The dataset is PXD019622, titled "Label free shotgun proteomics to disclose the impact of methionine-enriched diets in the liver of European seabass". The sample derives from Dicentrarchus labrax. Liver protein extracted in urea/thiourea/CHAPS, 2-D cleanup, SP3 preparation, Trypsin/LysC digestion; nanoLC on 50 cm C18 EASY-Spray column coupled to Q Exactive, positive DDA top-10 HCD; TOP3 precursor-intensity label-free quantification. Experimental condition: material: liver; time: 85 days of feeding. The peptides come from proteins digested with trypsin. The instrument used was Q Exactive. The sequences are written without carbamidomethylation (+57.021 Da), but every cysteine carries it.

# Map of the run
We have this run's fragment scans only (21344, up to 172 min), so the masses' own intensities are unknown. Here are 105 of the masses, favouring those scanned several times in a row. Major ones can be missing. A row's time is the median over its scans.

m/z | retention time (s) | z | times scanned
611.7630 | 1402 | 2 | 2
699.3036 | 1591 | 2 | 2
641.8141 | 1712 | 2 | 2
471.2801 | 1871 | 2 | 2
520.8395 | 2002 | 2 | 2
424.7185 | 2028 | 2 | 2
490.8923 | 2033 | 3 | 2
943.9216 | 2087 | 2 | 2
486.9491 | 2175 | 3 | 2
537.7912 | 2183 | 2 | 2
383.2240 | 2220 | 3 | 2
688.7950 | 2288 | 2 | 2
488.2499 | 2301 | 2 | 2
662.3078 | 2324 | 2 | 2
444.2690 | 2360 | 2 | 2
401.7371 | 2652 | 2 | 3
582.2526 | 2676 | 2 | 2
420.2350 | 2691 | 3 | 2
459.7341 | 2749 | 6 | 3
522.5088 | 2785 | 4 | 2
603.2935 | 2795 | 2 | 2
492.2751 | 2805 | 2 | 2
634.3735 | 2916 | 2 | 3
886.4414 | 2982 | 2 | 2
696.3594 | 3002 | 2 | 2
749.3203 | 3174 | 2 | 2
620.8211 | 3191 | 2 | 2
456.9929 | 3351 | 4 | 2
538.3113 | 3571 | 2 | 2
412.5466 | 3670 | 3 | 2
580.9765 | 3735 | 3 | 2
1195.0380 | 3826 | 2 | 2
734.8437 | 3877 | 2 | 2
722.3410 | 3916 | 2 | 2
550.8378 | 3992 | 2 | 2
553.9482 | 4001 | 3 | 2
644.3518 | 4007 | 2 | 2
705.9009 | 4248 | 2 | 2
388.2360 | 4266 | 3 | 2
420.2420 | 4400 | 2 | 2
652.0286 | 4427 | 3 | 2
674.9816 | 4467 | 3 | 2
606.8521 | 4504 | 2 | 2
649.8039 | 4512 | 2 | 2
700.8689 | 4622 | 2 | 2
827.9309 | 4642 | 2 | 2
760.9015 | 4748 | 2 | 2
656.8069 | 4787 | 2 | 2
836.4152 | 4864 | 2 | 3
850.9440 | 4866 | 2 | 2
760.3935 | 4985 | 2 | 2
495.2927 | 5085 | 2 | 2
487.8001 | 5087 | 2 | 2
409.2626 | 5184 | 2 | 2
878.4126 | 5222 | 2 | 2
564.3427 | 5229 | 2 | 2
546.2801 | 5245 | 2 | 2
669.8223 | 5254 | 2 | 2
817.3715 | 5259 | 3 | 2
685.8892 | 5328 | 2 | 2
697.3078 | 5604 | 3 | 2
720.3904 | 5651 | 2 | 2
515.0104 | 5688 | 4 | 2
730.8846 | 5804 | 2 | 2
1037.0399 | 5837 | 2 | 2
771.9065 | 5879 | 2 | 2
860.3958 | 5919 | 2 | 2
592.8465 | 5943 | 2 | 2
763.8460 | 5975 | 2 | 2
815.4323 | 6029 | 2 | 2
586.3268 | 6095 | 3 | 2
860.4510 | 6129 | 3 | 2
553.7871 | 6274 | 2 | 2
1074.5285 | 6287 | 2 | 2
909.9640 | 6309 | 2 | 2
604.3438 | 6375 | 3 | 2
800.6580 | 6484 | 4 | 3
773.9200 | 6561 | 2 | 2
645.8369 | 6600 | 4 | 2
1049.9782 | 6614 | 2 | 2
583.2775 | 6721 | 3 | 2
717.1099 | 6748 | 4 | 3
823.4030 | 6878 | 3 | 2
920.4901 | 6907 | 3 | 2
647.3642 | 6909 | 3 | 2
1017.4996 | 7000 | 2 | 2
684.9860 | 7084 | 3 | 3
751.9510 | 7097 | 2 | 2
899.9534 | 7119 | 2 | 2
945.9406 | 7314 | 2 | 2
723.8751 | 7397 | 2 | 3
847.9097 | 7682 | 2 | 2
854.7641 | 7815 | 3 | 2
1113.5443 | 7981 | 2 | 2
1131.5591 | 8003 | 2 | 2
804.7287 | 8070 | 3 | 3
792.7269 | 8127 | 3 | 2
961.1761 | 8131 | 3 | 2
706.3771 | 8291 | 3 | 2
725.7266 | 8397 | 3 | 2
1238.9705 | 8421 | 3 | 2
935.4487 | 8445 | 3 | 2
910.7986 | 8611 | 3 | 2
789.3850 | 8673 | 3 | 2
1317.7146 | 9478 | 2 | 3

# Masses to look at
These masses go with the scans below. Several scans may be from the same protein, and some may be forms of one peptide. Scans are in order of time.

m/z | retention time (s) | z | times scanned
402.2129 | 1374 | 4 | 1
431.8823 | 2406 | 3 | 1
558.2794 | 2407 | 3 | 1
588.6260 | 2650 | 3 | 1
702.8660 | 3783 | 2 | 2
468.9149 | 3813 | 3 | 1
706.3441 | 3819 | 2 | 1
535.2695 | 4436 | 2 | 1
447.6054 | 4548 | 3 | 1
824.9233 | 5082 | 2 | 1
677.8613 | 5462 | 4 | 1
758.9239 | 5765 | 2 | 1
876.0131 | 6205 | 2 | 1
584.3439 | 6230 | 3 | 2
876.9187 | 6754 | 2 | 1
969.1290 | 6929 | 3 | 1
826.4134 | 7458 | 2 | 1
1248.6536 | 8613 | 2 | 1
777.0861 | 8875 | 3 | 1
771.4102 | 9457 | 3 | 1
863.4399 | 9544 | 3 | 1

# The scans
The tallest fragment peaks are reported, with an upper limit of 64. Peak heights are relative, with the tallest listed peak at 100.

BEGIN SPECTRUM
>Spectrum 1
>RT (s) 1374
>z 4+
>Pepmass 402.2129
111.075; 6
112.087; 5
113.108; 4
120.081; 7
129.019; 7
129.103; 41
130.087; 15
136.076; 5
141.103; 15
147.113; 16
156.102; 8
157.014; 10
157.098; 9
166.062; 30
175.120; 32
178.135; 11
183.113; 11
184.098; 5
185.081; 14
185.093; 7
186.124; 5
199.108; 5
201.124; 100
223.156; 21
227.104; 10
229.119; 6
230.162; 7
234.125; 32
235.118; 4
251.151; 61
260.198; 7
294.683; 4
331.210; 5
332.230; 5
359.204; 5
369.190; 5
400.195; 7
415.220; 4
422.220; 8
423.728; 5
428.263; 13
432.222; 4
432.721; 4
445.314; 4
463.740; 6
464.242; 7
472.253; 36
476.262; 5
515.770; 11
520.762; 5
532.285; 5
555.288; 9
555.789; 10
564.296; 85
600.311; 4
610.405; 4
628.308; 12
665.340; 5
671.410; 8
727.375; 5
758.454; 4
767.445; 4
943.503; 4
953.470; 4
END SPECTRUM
ID: DLLHPSPEEEKRR, probability 99%
Source protein: 40S ribosomal protein S27 (A0A8C4GQ96)
Matched peaks: y1 175.12 | y3^2+ 230.16 | y4^2+ 294.68 | y5^2+ 359.20 | y6^2+ 423.73 | y7 943.50 | y7^2+ 472.25 | y8^2+ 515.77 | y9^2+ 564.30 | y10^3+ 422.22 | b2 229.12 | y7-17^2+ 463.74 | y9-18^2+ 555.29 | a2 201.12 | int(PS-28) 157.10 | int(PS) 185.09 | int(PE-28) 199.11 | int(LH-28) 223.16 | int(PE) 227.10 | int(HP) 235.12 | int(LH) 251.15 | imm(R-17) 112.09 | y7-17^2+ isotope 464.24 | y9-18^2+ isotope 555.79

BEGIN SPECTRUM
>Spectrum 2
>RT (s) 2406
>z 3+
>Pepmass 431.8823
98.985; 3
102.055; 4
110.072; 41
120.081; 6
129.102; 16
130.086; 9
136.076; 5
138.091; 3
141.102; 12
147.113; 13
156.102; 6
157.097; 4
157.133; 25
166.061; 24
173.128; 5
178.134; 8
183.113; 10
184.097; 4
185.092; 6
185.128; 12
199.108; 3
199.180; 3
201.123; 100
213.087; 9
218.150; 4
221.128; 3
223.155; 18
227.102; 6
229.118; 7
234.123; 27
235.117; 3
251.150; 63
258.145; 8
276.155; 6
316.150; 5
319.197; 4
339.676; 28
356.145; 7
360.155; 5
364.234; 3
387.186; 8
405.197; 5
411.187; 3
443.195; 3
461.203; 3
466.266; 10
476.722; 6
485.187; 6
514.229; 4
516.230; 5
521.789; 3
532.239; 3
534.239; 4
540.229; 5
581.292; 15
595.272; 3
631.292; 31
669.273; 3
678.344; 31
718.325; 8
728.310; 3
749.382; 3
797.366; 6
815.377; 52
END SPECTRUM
Against scan 1, this peptide measures about 312.20 Da lighter. Shared peaks include that scan's b2. Moved by the same mass, divided by the ion's charge: that scan's y7 to 631.29 (y5 here), y7^2+ to 316.15 (y5^2+ here).
ID: DLLHPSPEEEK, probability 99%
Source protein: 40S ribosomal protein S27 (A0A8C4GQ96)
Matched peaks: y1 147.11 | y2 276.16 | y3 405.20 | y4 534.24 | y5 631.29 | y5^2+ 316.15 | y6 718.33 | y7 815.38 | y8^2+ 476.72 | b2 229.12 | y1-18 129.10 | y1-17 130.09 | y2-18 258.15 | y3-18 387.19 | y4-18 516.23 | y7-18 797.37 | y10-17^2+ 581.29 | a2 201.12 | int(PS-28) 157.10 | int(PS) 185.09 | int(PE-28) 199.11 | int(LH-28) 223.16 | int(PE) 227.10 | int(HP) 235.12 | int(LH) 251.15 | int(PEE) 356.15 | int(LLH) 364.23 | int(PSPE) 411.19 | int(PEEE) 485.19 | int(PSPEE) 540.23 | int(PSPEEE) 669.27 | imm(E) 102.06 | imm(H) 110.07

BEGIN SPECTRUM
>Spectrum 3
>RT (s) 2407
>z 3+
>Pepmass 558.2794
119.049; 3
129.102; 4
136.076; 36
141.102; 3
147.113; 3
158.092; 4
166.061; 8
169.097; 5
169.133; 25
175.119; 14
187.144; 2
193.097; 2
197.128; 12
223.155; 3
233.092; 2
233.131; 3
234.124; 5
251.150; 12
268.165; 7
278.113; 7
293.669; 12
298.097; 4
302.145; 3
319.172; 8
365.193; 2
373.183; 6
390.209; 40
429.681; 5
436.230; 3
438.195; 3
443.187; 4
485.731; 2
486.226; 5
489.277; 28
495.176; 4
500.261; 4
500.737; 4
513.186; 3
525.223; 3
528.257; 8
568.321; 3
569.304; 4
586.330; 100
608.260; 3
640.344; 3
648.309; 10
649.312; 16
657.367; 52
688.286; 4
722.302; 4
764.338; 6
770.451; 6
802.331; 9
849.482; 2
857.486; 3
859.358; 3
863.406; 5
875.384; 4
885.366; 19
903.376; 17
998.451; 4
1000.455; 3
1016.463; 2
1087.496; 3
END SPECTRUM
ID: YNIHCNTIAPVAGSR, probability 99%
Source protein: Peroxisomal multifunctional enzyme type 2 (hsd17b4, A0A8C4I4R0)
Matched peaks: y1 175.12 | y3 319.17 | y4 390.21 | y5 489.28 | y6 586.33 | y6^2+ 293.67 | y7 657.37 | y8 770.45 | b2 278.11 | b4 528.26 | b5 688.29 | b6 802.33 | b7 903.38 | b8 1016.46 | b9 1087.50 | y1-17 158.09 | y3-17 302.15 | y6-18 568.32 | y6-17 569.30 | y7-17 640.34 | b3-18 373.18 | b7-18 885.37 | b7-18^2+ 443.19 | b8-18 998.45 | a4 500.26 | a7 875.38 | int(AP-28) 141.10 | int(AP) 169.10 | int(PV-28) 169.13 | int(PV) 197.13 | int(IH-28) 223.16 | int(IH) 251.15 | int(APV) 268.17 | int(HC) 298.10 | int(NIH) 365.19 | int(HCNT) 513.19 | int(NIHC) 525.22 | imm(Y) 136.08

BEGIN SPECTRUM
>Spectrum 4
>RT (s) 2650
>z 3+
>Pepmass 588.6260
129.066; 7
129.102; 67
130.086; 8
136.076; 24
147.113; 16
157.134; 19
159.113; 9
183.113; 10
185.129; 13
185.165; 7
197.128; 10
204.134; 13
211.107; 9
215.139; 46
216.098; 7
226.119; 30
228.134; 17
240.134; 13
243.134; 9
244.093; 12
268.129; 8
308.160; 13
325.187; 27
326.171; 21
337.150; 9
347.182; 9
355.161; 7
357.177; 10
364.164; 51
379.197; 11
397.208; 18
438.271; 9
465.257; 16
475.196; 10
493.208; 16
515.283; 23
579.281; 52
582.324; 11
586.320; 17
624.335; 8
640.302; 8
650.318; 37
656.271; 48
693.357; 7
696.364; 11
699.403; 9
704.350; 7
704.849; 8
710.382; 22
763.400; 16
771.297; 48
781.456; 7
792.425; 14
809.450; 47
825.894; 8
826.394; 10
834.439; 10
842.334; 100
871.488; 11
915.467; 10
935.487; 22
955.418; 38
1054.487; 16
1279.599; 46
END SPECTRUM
ID: no peptide assigned
Part of the spectrum fits: EITALAPSTM[Oxidation]K (2+), giving y1 147.11 | b2 243.13 | y5 579.28 | y6 650.32 | y7 763.40 | y8 834.44 | y9 935.49

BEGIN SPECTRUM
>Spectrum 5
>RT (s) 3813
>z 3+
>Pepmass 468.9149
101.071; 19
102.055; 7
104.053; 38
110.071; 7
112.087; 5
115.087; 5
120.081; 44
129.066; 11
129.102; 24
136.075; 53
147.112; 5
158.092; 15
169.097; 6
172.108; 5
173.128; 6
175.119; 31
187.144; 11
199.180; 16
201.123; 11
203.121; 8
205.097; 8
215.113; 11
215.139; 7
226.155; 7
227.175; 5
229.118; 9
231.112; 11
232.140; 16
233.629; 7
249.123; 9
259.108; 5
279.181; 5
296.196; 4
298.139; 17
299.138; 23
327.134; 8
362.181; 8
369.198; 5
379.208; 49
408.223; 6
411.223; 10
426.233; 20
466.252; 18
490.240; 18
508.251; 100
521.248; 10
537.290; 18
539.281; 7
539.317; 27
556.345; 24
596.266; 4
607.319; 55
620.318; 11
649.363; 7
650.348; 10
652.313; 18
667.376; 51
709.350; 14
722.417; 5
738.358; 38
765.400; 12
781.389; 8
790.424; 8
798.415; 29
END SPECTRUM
ID: KPAELQMVEFGR, probability 99%
Source protein: Collagen type VI alpha 6 chain (LOC127362986, A0A8P4G331)
Matched peaks: y1 175.12 | y2 232.14 | y3 379.21 | y4 508.25 | y5 607.32 | y6 738.36 | b2 226.16 | b4 426.23 | b5 539.32 | b6 667.38 | b7 798.42 | y1-17 158.09 | y2-17 215.11 | y3-17 362.18 | y4-18 490.24 | b3-18 279.18 | b4-18 408.22 | b6-18 649.36 | b6-17 650.35 | b7-17 781.39 | int(PA) 169.10 | int(VE-28) 201.12 | int(FG) 205.10 | int(VE) 229.12 | int(PAE) 298.14 | int(PAEL) 411.22 | int(PAELQ) 539.28 | imm(Q) 101.07 | imm(E) 102.06 | imm(M) 104.05 | imm(R-17) 112.09 | imm(F) 120.08

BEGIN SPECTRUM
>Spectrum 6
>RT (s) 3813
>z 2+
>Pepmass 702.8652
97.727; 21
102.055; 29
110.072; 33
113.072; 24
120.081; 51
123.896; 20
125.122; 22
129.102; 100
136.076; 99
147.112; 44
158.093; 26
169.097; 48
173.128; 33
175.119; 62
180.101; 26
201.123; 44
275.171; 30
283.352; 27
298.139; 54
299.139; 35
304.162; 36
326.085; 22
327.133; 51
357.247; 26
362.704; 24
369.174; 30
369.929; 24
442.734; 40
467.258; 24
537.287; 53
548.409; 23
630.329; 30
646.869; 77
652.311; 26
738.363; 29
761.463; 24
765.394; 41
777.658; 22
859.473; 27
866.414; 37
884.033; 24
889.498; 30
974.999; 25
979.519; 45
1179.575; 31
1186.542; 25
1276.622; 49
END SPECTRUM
ID: KPAELQMVEFGR, probability 90%; else YYVTIIDAPGHR, probability 10%
The evidence is split between these peptides.
Source protein: Collagen type VI alpha 6 chain (LOC127362986, A0A8P4G331)
Matched peaks (first sequence): y1 175.12 | y6 738.36 | y7 866.41 | y8 979.52 | y10 1179.58 | y11 1276.62 | y1-17 158.09 | imm(E) 102.06 | imm(F) 120.08

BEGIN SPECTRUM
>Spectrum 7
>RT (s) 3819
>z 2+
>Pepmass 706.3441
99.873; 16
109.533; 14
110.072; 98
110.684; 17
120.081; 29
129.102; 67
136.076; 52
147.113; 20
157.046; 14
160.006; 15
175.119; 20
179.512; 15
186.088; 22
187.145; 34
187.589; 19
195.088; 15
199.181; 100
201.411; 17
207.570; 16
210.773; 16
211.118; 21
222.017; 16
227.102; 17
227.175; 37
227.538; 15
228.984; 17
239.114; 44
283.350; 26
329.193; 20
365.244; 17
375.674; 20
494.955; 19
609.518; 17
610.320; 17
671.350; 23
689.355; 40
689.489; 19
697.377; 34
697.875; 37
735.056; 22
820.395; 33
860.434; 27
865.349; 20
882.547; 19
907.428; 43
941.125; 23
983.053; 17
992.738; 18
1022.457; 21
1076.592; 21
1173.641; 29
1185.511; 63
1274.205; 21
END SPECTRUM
ID: IIYDSMSVSSPGR, probability 90%
Source protein: Ras and Rab interactor 3 (rin3, A0A8C4GNK9)
Matched peaks: y1 175.12 | y3 329.19 | y7 689.36 | y8 820.40 | y9 907.43 | y10 1022.46 | y11 1185.51 | b2 227.18 | y7-18 671.35 | a2 199.18 | imm(Y) 136.08

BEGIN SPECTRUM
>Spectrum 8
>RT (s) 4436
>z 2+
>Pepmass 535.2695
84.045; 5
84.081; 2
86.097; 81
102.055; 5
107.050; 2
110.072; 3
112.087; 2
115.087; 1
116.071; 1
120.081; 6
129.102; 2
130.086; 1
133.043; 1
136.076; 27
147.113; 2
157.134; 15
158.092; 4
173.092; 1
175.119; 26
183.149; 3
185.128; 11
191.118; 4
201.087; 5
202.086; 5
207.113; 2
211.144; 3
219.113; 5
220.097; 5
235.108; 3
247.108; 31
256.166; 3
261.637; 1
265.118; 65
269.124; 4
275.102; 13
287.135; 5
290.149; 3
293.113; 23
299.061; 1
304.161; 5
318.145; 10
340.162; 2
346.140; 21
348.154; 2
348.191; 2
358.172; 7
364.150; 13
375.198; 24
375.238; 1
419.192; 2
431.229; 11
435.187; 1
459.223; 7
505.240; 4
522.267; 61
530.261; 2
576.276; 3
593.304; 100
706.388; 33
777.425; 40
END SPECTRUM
ID: EYALAFAER, probability 99%
Source protein: Peroxisomal multifunctional enzyme type 2 (hsd17b4, A0A8C4I4R0)
Matched peaks: y1 175.12 | y2 304.16 | y3 375.20 | y4 522.27 | y4^2+ 261.64 | y5 593.30 | y6 706.39 | y7 777.43 | b2 293.11 | b3 364.15 | y1-17 158.09 | y2-17 287.14 | y3-17 358.17 | y4-17 505.24 | y5-17 576.28 | b2-18 275.10 | b3-18 346.14 | b4-18 459.22 | b5-18 530.26 | a1 102.06 | a2 265.12 | int(AL-28) 157.13 | int(AE-28) 173.09 | int(AL) 185.13 | int(AF-28) 191.12 | int(AE) 201.09 | int(YA-28) 207.11 | int(AF) 219.11 | int(YA) 235.11 | int(ALA) 256.17 | int(AFA) 290.15 | int(FAE) 348.15 | int(YAL) 348.19 | int(AFAE) 419.19 | imm(E-18) 84.05 | imm(L/I) 86.10 | imm(R-17) 112.09 | imm(F) 120.08 | imm(Y) 136.08

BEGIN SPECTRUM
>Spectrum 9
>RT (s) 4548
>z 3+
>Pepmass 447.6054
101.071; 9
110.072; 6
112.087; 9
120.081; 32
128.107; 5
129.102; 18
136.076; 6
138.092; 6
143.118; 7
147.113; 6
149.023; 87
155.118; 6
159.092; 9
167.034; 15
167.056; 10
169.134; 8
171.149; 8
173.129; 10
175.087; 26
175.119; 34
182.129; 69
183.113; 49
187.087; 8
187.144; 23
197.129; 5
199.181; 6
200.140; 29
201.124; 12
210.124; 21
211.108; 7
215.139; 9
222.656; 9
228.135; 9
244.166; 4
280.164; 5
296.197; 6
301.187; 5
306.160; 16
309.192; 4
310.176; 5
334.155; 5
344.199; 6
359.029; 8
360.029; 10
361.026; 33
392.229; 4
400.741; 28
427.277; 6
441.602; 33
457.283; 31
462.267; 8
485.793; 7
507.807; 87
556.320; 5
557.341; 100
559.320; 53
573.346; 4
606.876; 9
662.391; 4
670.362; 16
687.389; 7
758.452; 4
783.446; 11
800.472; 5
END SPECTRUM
ID: QVVTLLNELRR, probability 99%
Source protein: 3-ketoacyl-CoA thiolase B, peroxisomal (A0A8P4GCH1)
Matched peaks: y1 175.12 | y3^2+ 222.66 | y4 573.35 | y5 687.39 | y5^2+ 344.20 | y6 800.47 | y6^2+ 400.74 | y7^2+ 457.28 | y8^2+ 507.81 | y9^2+ 557.34 | y10^2+ 606.88 | b2 228.14 | y3-17 427.28 | y4-17 556.32 | y5-17 670.36 | y6-17 783.45 | y6-17^2+ 392.23 | b2-18 210.12 | b2-17 211.11 | b3-18 309.19 | b3-17 310.18 | a1 101.07 | a2 200.14 | p-18^3+ 441.60 | int(VT-28) 173.13 | int(VT-18) 183.11 | int(TL-28) 187.14 | int(TL-18) 197.13 | int(VT) 201.12 | int(TL) 215.14 | imm(R-17) 112.09

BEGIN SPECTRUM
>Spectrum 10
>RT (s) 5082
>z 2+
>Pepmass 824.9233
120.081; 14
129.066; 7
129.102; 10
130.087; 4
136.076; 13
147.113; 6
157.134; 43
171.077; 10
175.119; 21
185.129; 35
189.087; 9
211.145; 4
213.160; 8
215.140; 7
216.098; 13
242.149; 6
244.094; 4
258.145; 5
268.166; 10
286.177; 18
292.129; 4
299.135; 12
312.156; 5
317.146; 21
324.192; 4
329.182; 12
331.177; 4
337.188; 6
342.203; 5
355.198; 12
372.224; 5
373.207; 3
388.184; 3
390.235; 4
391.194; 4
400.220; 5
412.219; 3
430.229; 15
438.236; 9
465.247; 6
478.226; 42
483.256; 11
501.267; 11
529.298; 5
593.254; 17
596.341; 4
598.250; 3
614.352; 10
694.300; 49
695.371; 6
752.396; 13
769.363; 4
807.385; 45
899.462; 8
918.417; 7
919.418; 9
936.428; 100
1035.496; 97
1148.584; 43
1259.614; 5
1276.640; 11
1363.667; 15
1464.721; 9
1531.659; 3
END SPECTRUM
ID: AITSQLVEITDSSER, probability 99%
Source protein: Collagen type VI alpha 6 chain (LOC127362986, A0A8P4G331)
Matched peaks: y1 175.12 | y3 391.19 | y4 478.23 | y5 593.25 | y6 694.30 | y7 807.39 | y8 936.43 | y9 1035.50 | y10 1148.58 | y11 1276.64 | y12 1363.67 | y13 1464.72 | b2 185.13 | b3 286.18 | b4 373.21 | b5 501.27 | b6 614.35 | y8-18 918.42 | y11-17 1259.61 | b3-18 268.17 | b4-18 355.20 | b5-18 483.26 | b6-18 596.34 | a2 157.13 | int(TS-18) 171.08 | int(TS) 189.09 | int(LV) 213.16 | int(IT) 215.14 | int(SQ) 216.10 | int(QL) 242.15 | int(TSQ-18) 299.14 | int(TSQ) 317.15 | int(LVE-18) 324.19 | int(SQL) 329.18 | int(LVE) 342.20 | int(ITSQ) 430.23

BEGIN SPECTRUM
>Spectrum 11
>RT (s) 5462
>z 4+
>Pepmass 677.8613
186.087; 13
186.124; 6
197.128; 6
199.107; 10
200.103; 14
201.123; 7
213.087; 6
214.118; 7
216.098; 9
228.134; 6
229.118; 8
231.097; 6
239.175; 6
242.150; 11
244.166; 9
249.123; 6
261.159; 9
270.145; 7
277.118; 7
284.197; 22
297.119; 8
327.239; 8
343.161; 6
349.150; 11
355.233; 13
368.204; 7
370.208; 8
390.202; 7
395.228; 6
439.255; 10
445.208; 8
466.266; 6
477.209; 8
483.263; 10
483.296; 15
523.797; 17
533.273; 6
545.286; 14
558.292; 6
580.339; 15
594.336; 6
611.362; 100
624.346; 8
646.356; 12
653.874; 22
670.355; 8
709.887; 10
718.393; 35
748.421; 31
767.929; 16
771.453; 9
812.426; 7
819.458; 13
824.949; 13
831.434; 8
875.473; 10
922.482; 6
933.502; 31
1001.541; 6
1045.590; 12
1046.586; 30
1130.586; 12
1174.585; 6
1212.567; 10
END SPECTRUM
ID: IGLAQYGQQTNVEFLLNAHPNRPK, probability 99%
Source protein: Collagen type VI alpha 6 chain (LOC127362986, A0A8P4G331)
Matched peaks: y2 244.17 | y5 611.36 | y6 748.42 | y7 819.46 | y8 933.50 | y9 1046.59 | y9^2+ 523.80 | y10^2+ 580.34 | y11^2+ 653.87 | y12^2+ 718.39 | y13^2+ 767.93 | y14^2+ 824.95 | y15^2+ 875.47 | b3 284.20 | b4 355.23 | b5 483.30 | b6 646.36 | b8 831.43 | b11 1174.59 | y5-17 594.34 | y12-17^2+ 709.89 | b5-17 466.27 | a4 327.24 | int(GQ) 186.09 | int(NV-28) 186.12 | int(AQ) 200.10 | int(VE-28) 201.12 | int(NV) 214.12 | int(TN) 216.10 | int(LN) 228.13 | int(VE) 229.12 | int(GLA) 242.15 | int(EF-28) 249.12 | int(FL) 261.16 | int(EF) 277.12 | int(NVE) 343.16 | int(QYG) 349.15 | int(PNR) 368.20 | int(GLAQ) 370.21 | int(EFL) 390.20 | int(QYGQ) 477.21

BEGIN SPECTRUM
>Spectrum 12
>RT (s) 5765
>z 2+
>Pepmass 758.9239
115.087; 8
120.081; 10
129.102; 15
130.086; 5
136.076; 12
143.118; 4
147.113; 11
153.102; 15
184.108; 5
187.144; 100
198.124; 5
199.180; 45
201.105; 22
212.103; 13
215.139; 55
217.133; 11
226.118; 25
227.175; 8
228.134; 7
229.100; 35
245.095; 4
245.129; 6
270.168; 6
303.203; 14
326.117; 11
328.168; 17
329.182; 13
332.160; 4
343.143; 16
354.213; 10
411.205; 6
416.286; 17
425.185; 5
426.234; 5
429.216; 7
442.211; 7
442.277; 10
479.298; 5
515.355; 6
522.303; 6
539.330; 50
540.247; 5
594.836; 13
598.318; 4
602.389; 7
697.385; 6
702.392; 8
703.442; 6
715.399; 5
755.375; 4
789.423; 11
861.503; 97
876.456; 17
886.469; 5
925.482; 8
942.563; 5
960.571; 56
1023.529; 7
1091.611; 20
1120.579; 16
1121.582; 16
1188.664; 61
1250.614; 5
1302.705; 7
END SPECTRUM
ID: TLNPMVTGTSVLGVK, probability 99%
Source protein: Proteasome subunit beta (A0A8C4ISF7)
Matched peaks: y1 147.11 | y3 303.20 | y4 416.29 | y5 515.36 | y6 602.39 | y9 861.50 | y10 960.57 | y11 1091.61 | y12 1188.66 | y12^2+ 594.84 | y13 1302.71 | b2 215.14 | b3 329.18 | b4 426.23 | y1-18 129.10 | y1-17 130.09 | y10-18 942.56 | b5-17 540.25 | a2 187.14 | int(NP-28) 184.11 | int(PM-28) 201.11 | int(NP) 212.10 | int(LN) 228.13 | int(PM) 229.10 | int(PMV) 328.17 | int(NPM) 343.14 | int(PMVT) 429.22 | int(NPMV) 442.21

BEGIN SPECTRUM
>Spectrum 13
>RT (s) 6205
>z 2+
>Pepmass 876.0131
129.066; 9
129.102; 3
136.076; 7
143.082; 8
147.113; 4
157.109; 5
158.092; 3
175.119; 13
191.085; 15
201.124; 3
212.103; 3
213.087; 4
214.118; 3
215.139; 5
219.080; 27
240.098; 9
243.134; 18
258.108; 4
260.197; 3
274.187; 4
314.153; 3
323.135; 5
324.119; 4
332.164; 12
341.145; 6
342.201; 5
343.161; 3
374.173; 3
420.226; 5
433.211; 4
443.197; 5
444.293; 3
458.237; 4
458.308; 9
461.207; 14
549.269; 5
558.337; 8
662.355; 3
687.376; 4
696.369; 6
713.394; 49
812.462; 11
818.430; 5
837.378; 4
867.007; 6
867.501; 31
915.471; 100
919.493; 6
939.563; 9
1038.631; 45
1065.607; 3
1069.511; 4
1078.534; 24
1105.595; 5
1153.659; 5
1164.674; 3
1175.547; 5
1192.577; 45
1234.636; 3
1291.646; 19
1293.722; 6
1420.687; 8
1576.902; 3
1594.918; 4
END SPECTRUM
ID: RTGAIVDVPVGVELLGR, probability 99%
Source protein: ATP synthase subunit alpha (LOC127376068, A0A8C4HGE2)
Matched peaks: y1 175.12 | y4 458.31 | y9 939.56 | y10 1038.63 | y11 1153.66 | y16 1594.92 | b7 713.39 | b8 812.46 | b11 1065.61 | b12 1164.67 | b13 1293.72 | b16 1576.90 | y1-18 157.11 | y1-17 158.09 | b7-17 696.37 | p-18^2+ 867.01 | p-17^2+ 867.50 | int(VEL) 342.20
Another precursor seems to contribute: SMLEVNYPMENGIVR (2+), giving b2 219.08 | y2 274.19 | b3 332.16 | y4 444.29 | b4 461.21 | y5 558.34 | y6 687.38 | b7 837.38 | y8 915.47 | y9 1078.53 | y10 1192.58 | y11 1291.65 | y12 1420.69

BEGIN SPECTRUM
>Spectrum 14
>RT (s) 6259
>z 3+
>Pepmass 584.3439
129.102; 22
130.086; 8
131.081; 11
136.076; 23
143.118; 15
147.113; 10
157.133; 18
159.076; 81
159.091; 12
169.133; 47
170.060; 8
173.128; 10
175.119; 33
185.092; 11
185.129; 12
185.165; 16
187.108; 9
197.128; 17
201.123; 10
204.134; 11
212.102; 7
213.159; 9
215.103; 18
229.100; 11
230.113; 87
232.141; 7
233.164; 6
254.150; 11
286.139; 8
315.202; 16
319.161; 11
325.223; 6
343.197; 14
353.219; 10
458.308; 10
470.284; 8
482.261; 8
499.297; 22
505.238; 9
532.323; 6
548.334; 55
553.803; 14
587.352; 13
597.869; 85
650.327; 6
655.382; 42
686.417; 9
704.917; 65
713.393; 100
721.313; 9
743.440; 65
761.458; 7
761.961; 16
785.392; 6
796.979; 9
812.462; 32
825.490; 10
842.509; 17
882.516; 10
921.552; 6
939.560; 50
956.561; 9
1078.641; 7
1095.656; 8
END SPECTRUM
ID: none found

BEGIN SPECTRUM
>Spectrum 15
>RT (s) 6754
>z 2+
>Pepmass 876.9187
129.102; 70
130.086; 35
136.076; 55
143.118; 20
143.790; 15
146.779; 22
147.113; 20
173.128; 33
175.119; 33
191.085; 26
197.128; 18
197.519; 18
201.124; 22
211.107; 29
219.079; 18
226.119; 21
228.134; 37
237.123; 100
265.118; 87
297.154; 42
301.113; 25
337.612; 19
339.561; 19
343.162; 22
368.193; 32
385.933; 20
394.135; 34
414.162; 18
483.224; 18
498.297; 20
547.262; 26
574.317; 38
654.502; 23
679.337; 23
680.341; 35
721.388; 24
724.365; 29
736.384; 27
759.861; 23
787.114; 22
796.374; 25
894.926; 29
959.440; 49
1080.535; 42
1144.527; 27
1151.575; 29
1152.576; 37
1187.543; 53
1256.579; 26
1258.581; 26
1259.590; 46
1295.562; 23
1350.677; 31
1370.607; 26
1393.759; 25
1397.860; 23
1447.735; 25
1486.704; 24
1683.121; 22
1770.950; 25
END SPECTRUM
ID: SMSPAQADLMFLENAK, probability 85%; else SMSPAQADMLFLENAK, probability 5%
The evidence is split between these peptides.
Matched peaks (first sequence): y1 147.11 | y5 574.32 | y6 721.39 | y9 1080.54 | y10 1151.58 | y12 1350.68 | y13 1447.74 | y13^2+ 724.37 | b2 219.08 | y1-18 129.10 | y1-17 130.09 | y2-17 201.12 | a2 191.09 | y10 isotope 1152.58

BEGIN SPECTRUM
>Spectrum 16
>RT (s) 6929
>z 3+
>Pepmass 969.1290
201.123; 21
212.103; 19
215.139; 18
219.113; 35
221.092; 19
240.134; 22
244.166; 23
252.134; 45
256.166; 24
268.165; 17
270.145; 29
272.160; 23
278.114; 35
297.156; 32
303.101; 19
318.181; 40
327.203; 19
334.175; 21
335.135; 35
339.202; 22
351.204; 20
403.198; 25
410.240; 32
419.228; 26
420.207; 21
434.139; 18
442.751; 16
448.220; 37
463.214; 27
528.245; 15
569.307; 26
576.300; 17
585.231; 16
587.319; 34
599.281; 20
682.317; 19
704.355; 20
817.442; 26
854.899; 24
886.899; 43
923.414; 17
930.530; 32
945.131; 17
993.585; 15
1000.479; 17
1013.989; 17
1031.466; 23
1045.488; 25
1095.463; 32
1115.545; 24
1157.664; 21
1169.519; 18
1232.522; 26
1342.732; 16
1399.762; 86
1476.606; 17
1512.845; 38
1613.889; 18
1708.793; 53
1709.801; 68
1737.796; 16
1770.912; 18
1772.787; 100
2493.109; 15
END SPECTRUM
ID: no peptide assigned

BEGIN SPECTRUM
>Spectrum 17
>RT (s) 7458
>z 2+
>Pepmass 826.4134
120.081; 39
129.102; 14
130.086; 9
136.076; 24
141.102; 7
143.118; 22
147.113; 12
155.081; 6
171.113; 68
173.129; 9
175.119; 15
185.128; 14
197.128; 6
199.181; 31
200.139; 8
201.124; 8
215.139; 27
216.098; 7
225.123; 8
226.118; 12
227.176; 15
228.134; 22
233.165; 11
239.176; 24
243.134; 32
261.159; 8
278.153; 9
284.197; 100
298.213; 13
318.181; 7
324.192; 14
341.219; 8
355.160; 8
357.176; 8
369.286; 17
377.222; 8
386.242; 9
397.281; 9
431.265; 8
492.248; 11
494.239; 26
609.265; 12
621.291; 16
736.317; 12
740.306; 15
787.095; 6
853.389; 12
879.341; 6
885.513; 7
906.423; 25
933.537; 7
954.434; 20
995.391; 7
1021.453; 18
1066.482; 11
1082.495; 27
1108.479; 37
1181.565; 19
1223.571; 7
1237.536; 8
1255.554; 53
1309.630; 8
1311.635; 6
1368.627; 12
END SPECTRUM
ID: VALIFSDGLDEDVMK, probability 99%
Source protein: Collagen type VI alpha 6 chain (LOC127362986, A0A8P4G331)
Matched peaks: y1 147.11 | y2 278.15 | y3 377.22 | y4 492.25 | y5 621.29 | y6 736.32 | y8 906.42 | y9 1021.45 | y10 1108.48 | y11 1255.55 | y12 1368.63 | b2 171.11 | b3 284.20 | b4 397.28 | y1-18 129.10 | y1-17 130.09 | y11-18 1237.54 | a2 143.12 | a4 369.29 | int(AL) 185.13 | int(LI-28) 199.18 | int(LI) 227.18 | int(IF-28) 233.17 | int(IF) 261.16 | int(ALI) 298.21 | imm(F) 120.08

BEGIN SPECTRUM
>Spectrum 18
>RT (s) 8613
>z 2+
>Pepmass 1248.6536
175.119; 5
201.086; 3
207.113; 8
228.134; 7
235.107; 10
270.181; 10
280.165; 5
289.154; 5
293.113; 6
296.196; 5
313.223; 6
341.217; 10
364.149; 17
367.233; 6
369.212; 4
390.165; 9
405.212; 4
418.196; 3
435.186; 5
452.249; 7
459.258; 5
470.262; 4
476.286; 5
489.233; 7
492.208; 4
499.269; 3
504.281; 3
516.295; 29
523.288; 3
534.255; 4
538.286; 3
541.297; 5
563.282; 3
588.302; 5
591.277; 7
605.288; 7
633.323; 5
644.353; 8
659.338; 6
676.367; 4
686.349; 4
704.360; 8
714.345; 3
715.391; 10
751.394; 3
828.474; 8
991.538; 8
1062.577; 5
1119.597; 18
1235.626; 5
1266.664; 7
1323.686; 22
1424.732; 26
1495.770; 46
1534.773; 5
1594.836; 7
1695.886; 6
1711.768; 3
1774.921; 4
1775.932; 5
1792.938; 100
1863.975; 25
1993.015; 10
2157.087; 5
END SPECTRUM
ID: LGVAYEAPTVATGFGAYLAQPLMR, probability 99%
Source protein: Proteasome subunit beta (A0A8C4ISF7)
Matched peaks: y1 175.12 | y4 516.30 | y5 644.35 | y6 715.39 | y7 828.47 | y8 991.54 | y9 1062.58 | y10 1119.60 | y11 1266.66 | y12 1323.69 | y13 1424.73 | y14 1495.77 | y15 1594.84 | y16 1695.89 | y17 1792.94 | y18 1863.98 | y19 1993.02 | b3 270.18 | b4 341.22 | b5 504.28 | b6 633.32 | b7 704.36 | y4-17 499.27 | y17-18 1774.92 | b7-18 686.35 | a4 313.22 | a5 476.29 | a7 676.37 | int(EA) 201.09 | int(AY-28) 207.11 | int(GVA) 228.13 | int(AY) 235.11 | int(YE) 293.11 | int(AYE) 364.15 | int(APTV) 369.21 | int(GAYL) 405.21 | int(AYEA) 435.19 | int(PTVAT) 470.26 | y17-18 isotope 1775.93

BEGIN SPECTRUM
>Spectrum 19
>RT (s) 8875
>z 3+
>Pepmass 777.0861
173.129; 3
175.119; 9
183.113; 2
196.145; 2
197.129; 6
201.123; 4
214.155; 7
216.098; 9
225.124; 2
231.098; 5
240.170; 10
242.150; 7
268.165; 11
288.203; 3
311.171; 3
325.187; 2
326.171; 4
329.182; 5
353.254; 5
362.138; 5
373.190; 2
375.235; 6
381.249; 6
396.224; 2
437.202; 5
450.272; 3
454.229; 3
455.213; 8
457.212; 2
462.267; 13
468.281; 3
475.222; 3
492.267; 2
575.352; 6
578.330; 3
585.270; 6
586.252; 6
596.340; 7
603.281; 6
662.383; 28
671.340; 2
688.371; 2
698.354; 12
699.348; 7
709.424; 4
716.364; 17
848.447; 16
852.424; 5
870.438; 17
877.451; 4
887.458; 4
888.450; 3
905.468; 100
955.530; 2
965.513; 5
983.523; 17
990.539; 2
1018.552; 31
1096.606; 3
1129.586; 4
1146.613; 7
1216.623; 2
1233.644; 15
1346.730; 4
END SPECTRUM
ID: QLTEMLPGILSQLGADSLSSLR, probability 99%
Source protein: Transcription factor BTF3 (btf3l4, A0A8P4KBV4)
Matched peaks: y1 175.12 | y2 288.20 | y3 375.24 | y4 462.27 | y5 575.35 | y6 662.38 | y8 848.45 | y9 905.47 | y10 1018.55 | y11 1146.61 | y12 1233.64 | y13 1346.73 | b2 242.15 | b5 603.28 | b6 716.36 | b8 870.44 | b9 983.52 | b10 1096.61 | y9-18 887.46 | y9-17 888.45 | y11-17 1129.59 | y12-17 1216.62 | b2-17 225.12 | b3-18 325.19 | b3-17 326.17 | b4-18 454.23 | b4-17 455.21 | b5-18 585.27 | b5-17 586.25 | b6-18 698.35 | b8-18 852.42 | b9-18 965.51 | a2 214.16 | a6 688.37 | a9 955.53 | int(LS-28) 173.13 | int(LS-18) 183.11 | int(LS) 201.12 | int(SQ) 216.10 | int(TE) 231.10 | int(LPG) 268.17 | int(LSQ-18) 311.17 | int(LSQ) 329.18 | int(TEM) 362.14 | int(LPGI) 381.25 | int(PGILS) 468.28 | int(LTEM) 475.22 | int(PGILSQ) 596.34

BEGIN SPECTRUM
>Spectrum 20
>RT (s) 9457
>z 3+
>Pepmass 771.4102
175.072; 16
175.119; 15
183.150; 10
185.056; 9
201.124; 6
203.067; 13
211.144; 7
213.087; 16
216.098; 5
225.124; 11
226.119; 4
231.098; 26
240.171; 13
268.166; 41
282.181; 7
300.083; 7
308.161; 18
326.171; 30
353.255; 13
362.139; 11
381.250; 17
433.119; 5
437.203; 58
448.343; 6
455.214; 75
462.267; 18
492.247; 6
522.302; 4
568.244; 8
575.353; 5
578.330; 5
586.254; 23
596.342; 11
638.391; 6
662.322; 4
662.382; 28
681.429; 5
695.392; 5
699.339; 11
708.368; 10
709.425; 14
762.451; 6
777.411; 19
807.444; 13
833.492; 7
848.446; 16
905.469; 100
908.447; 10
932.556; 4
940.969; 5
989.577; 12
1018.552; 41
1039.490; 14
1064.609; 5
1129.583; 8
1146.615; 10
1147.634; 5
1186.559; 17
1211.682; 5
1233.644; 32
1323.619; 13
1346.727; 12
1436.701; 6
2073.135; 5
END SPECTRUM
Relative to scan 19, the neutral mass is about 17.03 Da lighter. Shared peaks include scan 19's y5, y6, y8, y9, y10, y11, y12 and y13. Moved by the same mass: that scan's b2 to 225.12, b5 to 586.25, b6 to 699.34.
ID: [Gln->pyro-Glu]-QLTEMLPGILSQLGADSLSSLR, probability 99%
Source protein: Transcription factor BTF3 (btf3l4, A0A8P4KBV4)
Matched peaks: y1 175.12 | y4 462.27 | y5 575.35 | y6 662.38 | y7 777.41 | y8 848.45 | y9 905.47 | y10 1018.55 | y11 1146.62 | y12 1233.64 | y13 1346.73 | y16^2+ 807.44 | b2 225.12 | b3 326.17 | b4 455.21 | b5 586.25 | b6 699.34 | y11-17 1129.58 | b3-18 308.16 | b4-18 437.20 | b5-18 568.24 | int(SS) 175.07 | int(LP-28) 183.15 | int(DS-18) 185.06 | int(LS) 201.12 | int(DS) 203.07 | int(LP) 211.14 | int(TE-18) 213.09 | int(SQ) 216.10 | int(TE) 231.10 | int(LPG) 268.17 | int(TEM) 362.14 | int(LPGI) 381.25 | int(PGILSQ) 596.34

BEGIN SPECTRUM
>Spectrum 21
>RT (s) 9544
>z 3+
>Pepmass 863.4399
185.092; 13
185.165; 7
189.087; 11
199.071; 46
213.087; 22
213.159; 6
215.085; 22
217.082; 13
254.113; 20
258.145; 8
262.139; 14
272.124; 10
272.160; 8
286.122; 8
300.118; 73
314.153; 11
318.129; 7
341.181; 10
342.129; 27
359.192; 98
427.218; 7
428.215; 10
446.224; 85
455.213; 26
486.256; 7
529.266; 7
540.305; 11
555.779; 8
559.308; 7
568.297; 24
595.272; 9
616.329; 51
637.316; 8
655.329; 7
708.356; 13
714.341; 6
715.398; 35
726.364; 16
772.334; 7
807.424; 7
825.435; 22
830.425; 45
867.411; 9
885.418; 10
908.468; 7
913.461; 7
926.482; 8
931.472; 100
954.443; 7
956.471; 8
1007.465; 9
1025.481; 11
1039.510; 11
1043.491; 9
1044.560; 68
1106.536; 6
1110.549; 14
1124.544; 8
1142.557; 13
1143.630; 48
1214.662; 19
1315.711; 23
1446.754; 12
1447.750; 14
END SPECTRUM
ID: DTTPDELLSAVMTAVLTDVGLSPDK, probability 99%
Source protein: 3-ketoacyl-CoA thiolase B, peroxisomal (A0A8P4GCH1)
Matched peaks: y2 262.14 | y3 359.19 | y4 446.22 | y5 559.31 | y6 616.33 | y7 715.40 | y8 830.43 | y9 931.47 | y10 1044.56 | y11 1143.63 | y12 1214.66 | y13 1315.71 | y14 1446.75 | b2 217.08 | b3 318.13 | b7 772.33 | b8 885.42 | b10 1043.49 | b11 1142.56 | y3-18 341.18 | y4-18 428.22 | y9-18 913.46 | b2-18 199.07 | b3-18 300.12 | b8-18 867.41 | b9-18 954.44 | b10-18 1025.48 | b11-18 1124.54 | a2 189.09 | int(SP) 185.09 | int(VL-28) 185.17 | int(PD) 213.09 | int(VL) 213.16 | int(SAV) 258.15 | int(DVG) 272.12 | int(LSA) 272.16 | int(PDE) 342.13 | int(PDEL) 455.21 | int(PDELL) 568.30 | int(PDELLS) 655.33 | y14 isotope 1447.75

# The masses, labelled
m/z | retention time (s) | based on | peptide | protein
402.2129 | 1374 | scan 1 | DLLHPSPEEEKRR | 40S ribosomal protein S27 (A0A8C4GQ96)
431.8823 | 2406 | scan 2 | DLLHPSPEEEK | 40S ribosomal protein S27 (A0A8C4GQ96)
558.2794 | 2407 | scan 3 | YNIHCNTIAPVAGSR | hsd17b4
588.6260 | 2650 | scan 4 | unlabelled | -
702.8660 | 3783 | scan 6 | KPAELQMVEFGR | Collagen type VI alpha 6 chain (A0A8P4G331)
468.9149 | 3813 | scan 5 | KPAELQMVEFGR | Collagen type VI alpha 6 chain (A0A8P4G331)
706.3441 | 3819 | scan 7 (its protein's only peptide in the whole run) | IIYDSMSVSSPGR | rin3 (rests on one peptide)
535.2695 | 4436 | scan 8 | EYALAFAER | hsd17b4
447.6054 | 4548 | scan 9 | QVVTLLNELRR | 3-ketoacyl-CoA thiolase B, peroxisomal (A0A8P4GCH1)
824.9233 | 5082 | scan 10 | AITSQLVEITDSSER | Collagen type VI alpha 6 chain (A0A8P4G331)
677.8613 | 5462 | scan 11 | IGLAQYGQQTNVEFLLNAHPNRPK | Collagen type VI alpha 6 chain (A0A8P4G331)
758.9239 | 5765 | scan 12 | TLNPMVTGTSVLGVK | Proteasome subunit beta (A0A8C4ISF7)
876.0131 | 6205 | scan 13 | RTGAIVDVPVGVELLGR | ATP synthase subunit alpha (A0A8C4HGE2)
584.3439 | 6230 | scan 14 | unlabelled | -
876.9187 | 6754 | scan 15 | SMSPAQADLMFLENAK | -
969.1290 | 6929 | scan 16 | unlabelled | -
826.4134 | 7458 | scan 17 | VALIFSDGLDEDVMK | Collagen type VI alpha 6 chain (A0A8P4G331)
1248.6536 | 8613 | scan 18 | LGVAYEAPTVATGFGAYLAQPLMR | Proteasome subunit beta (A0A8C4ISF7)
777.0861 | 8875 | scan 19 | QLTEMLPGILSQLGADSLSSLR | btf3l4
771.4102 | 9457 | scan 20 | [Gln->pyro-Glu]-QLTEMLPGILSQLGADSLSSLR | btf3l4
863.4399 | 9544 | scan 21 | DTTPDELLSAVMTAVLTDVGLSPDK | 3-ketoacyl-CoA thiolase B, peroxisomal (A0A8P4GCH1)

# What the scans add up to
- Scans 1 and 2: 2 peptides of 40S ribosomal protein S27 (A0A8C4GQ96). These scans cover residues 6-18 of its 94 residues.
- Scans 3 and 8: 2 peptides of Peroxisomal multifunctional enzyme type 2 (hsd17b4, A0A8C4I4R0). These scans cover residues 22-30 and 183-197 of its 734 residues.
- Scans 5, 6, 10, 11 and 17: 4 peptides of Collagen type VI alpha 6 chain (LOC127362986, A0A8P4G331). These scans cover residues 264-287, 939-953, 1488-1502 and 1528-1539 of its 2481 residues.
- Scans 9 and 21: 2 peptides of 3-ketoacyl-CoA thiolase B, peroxisomal (A0A8P4GCH1). These scans cover residues 64-88 and 384-394 of its 422 residues.
- Scans 12 and 18: 2 peptides of Proteasome subunit beta (A0A8C4ISF7). These scans cover residues 40-54 and 118-141 of its 206 residues.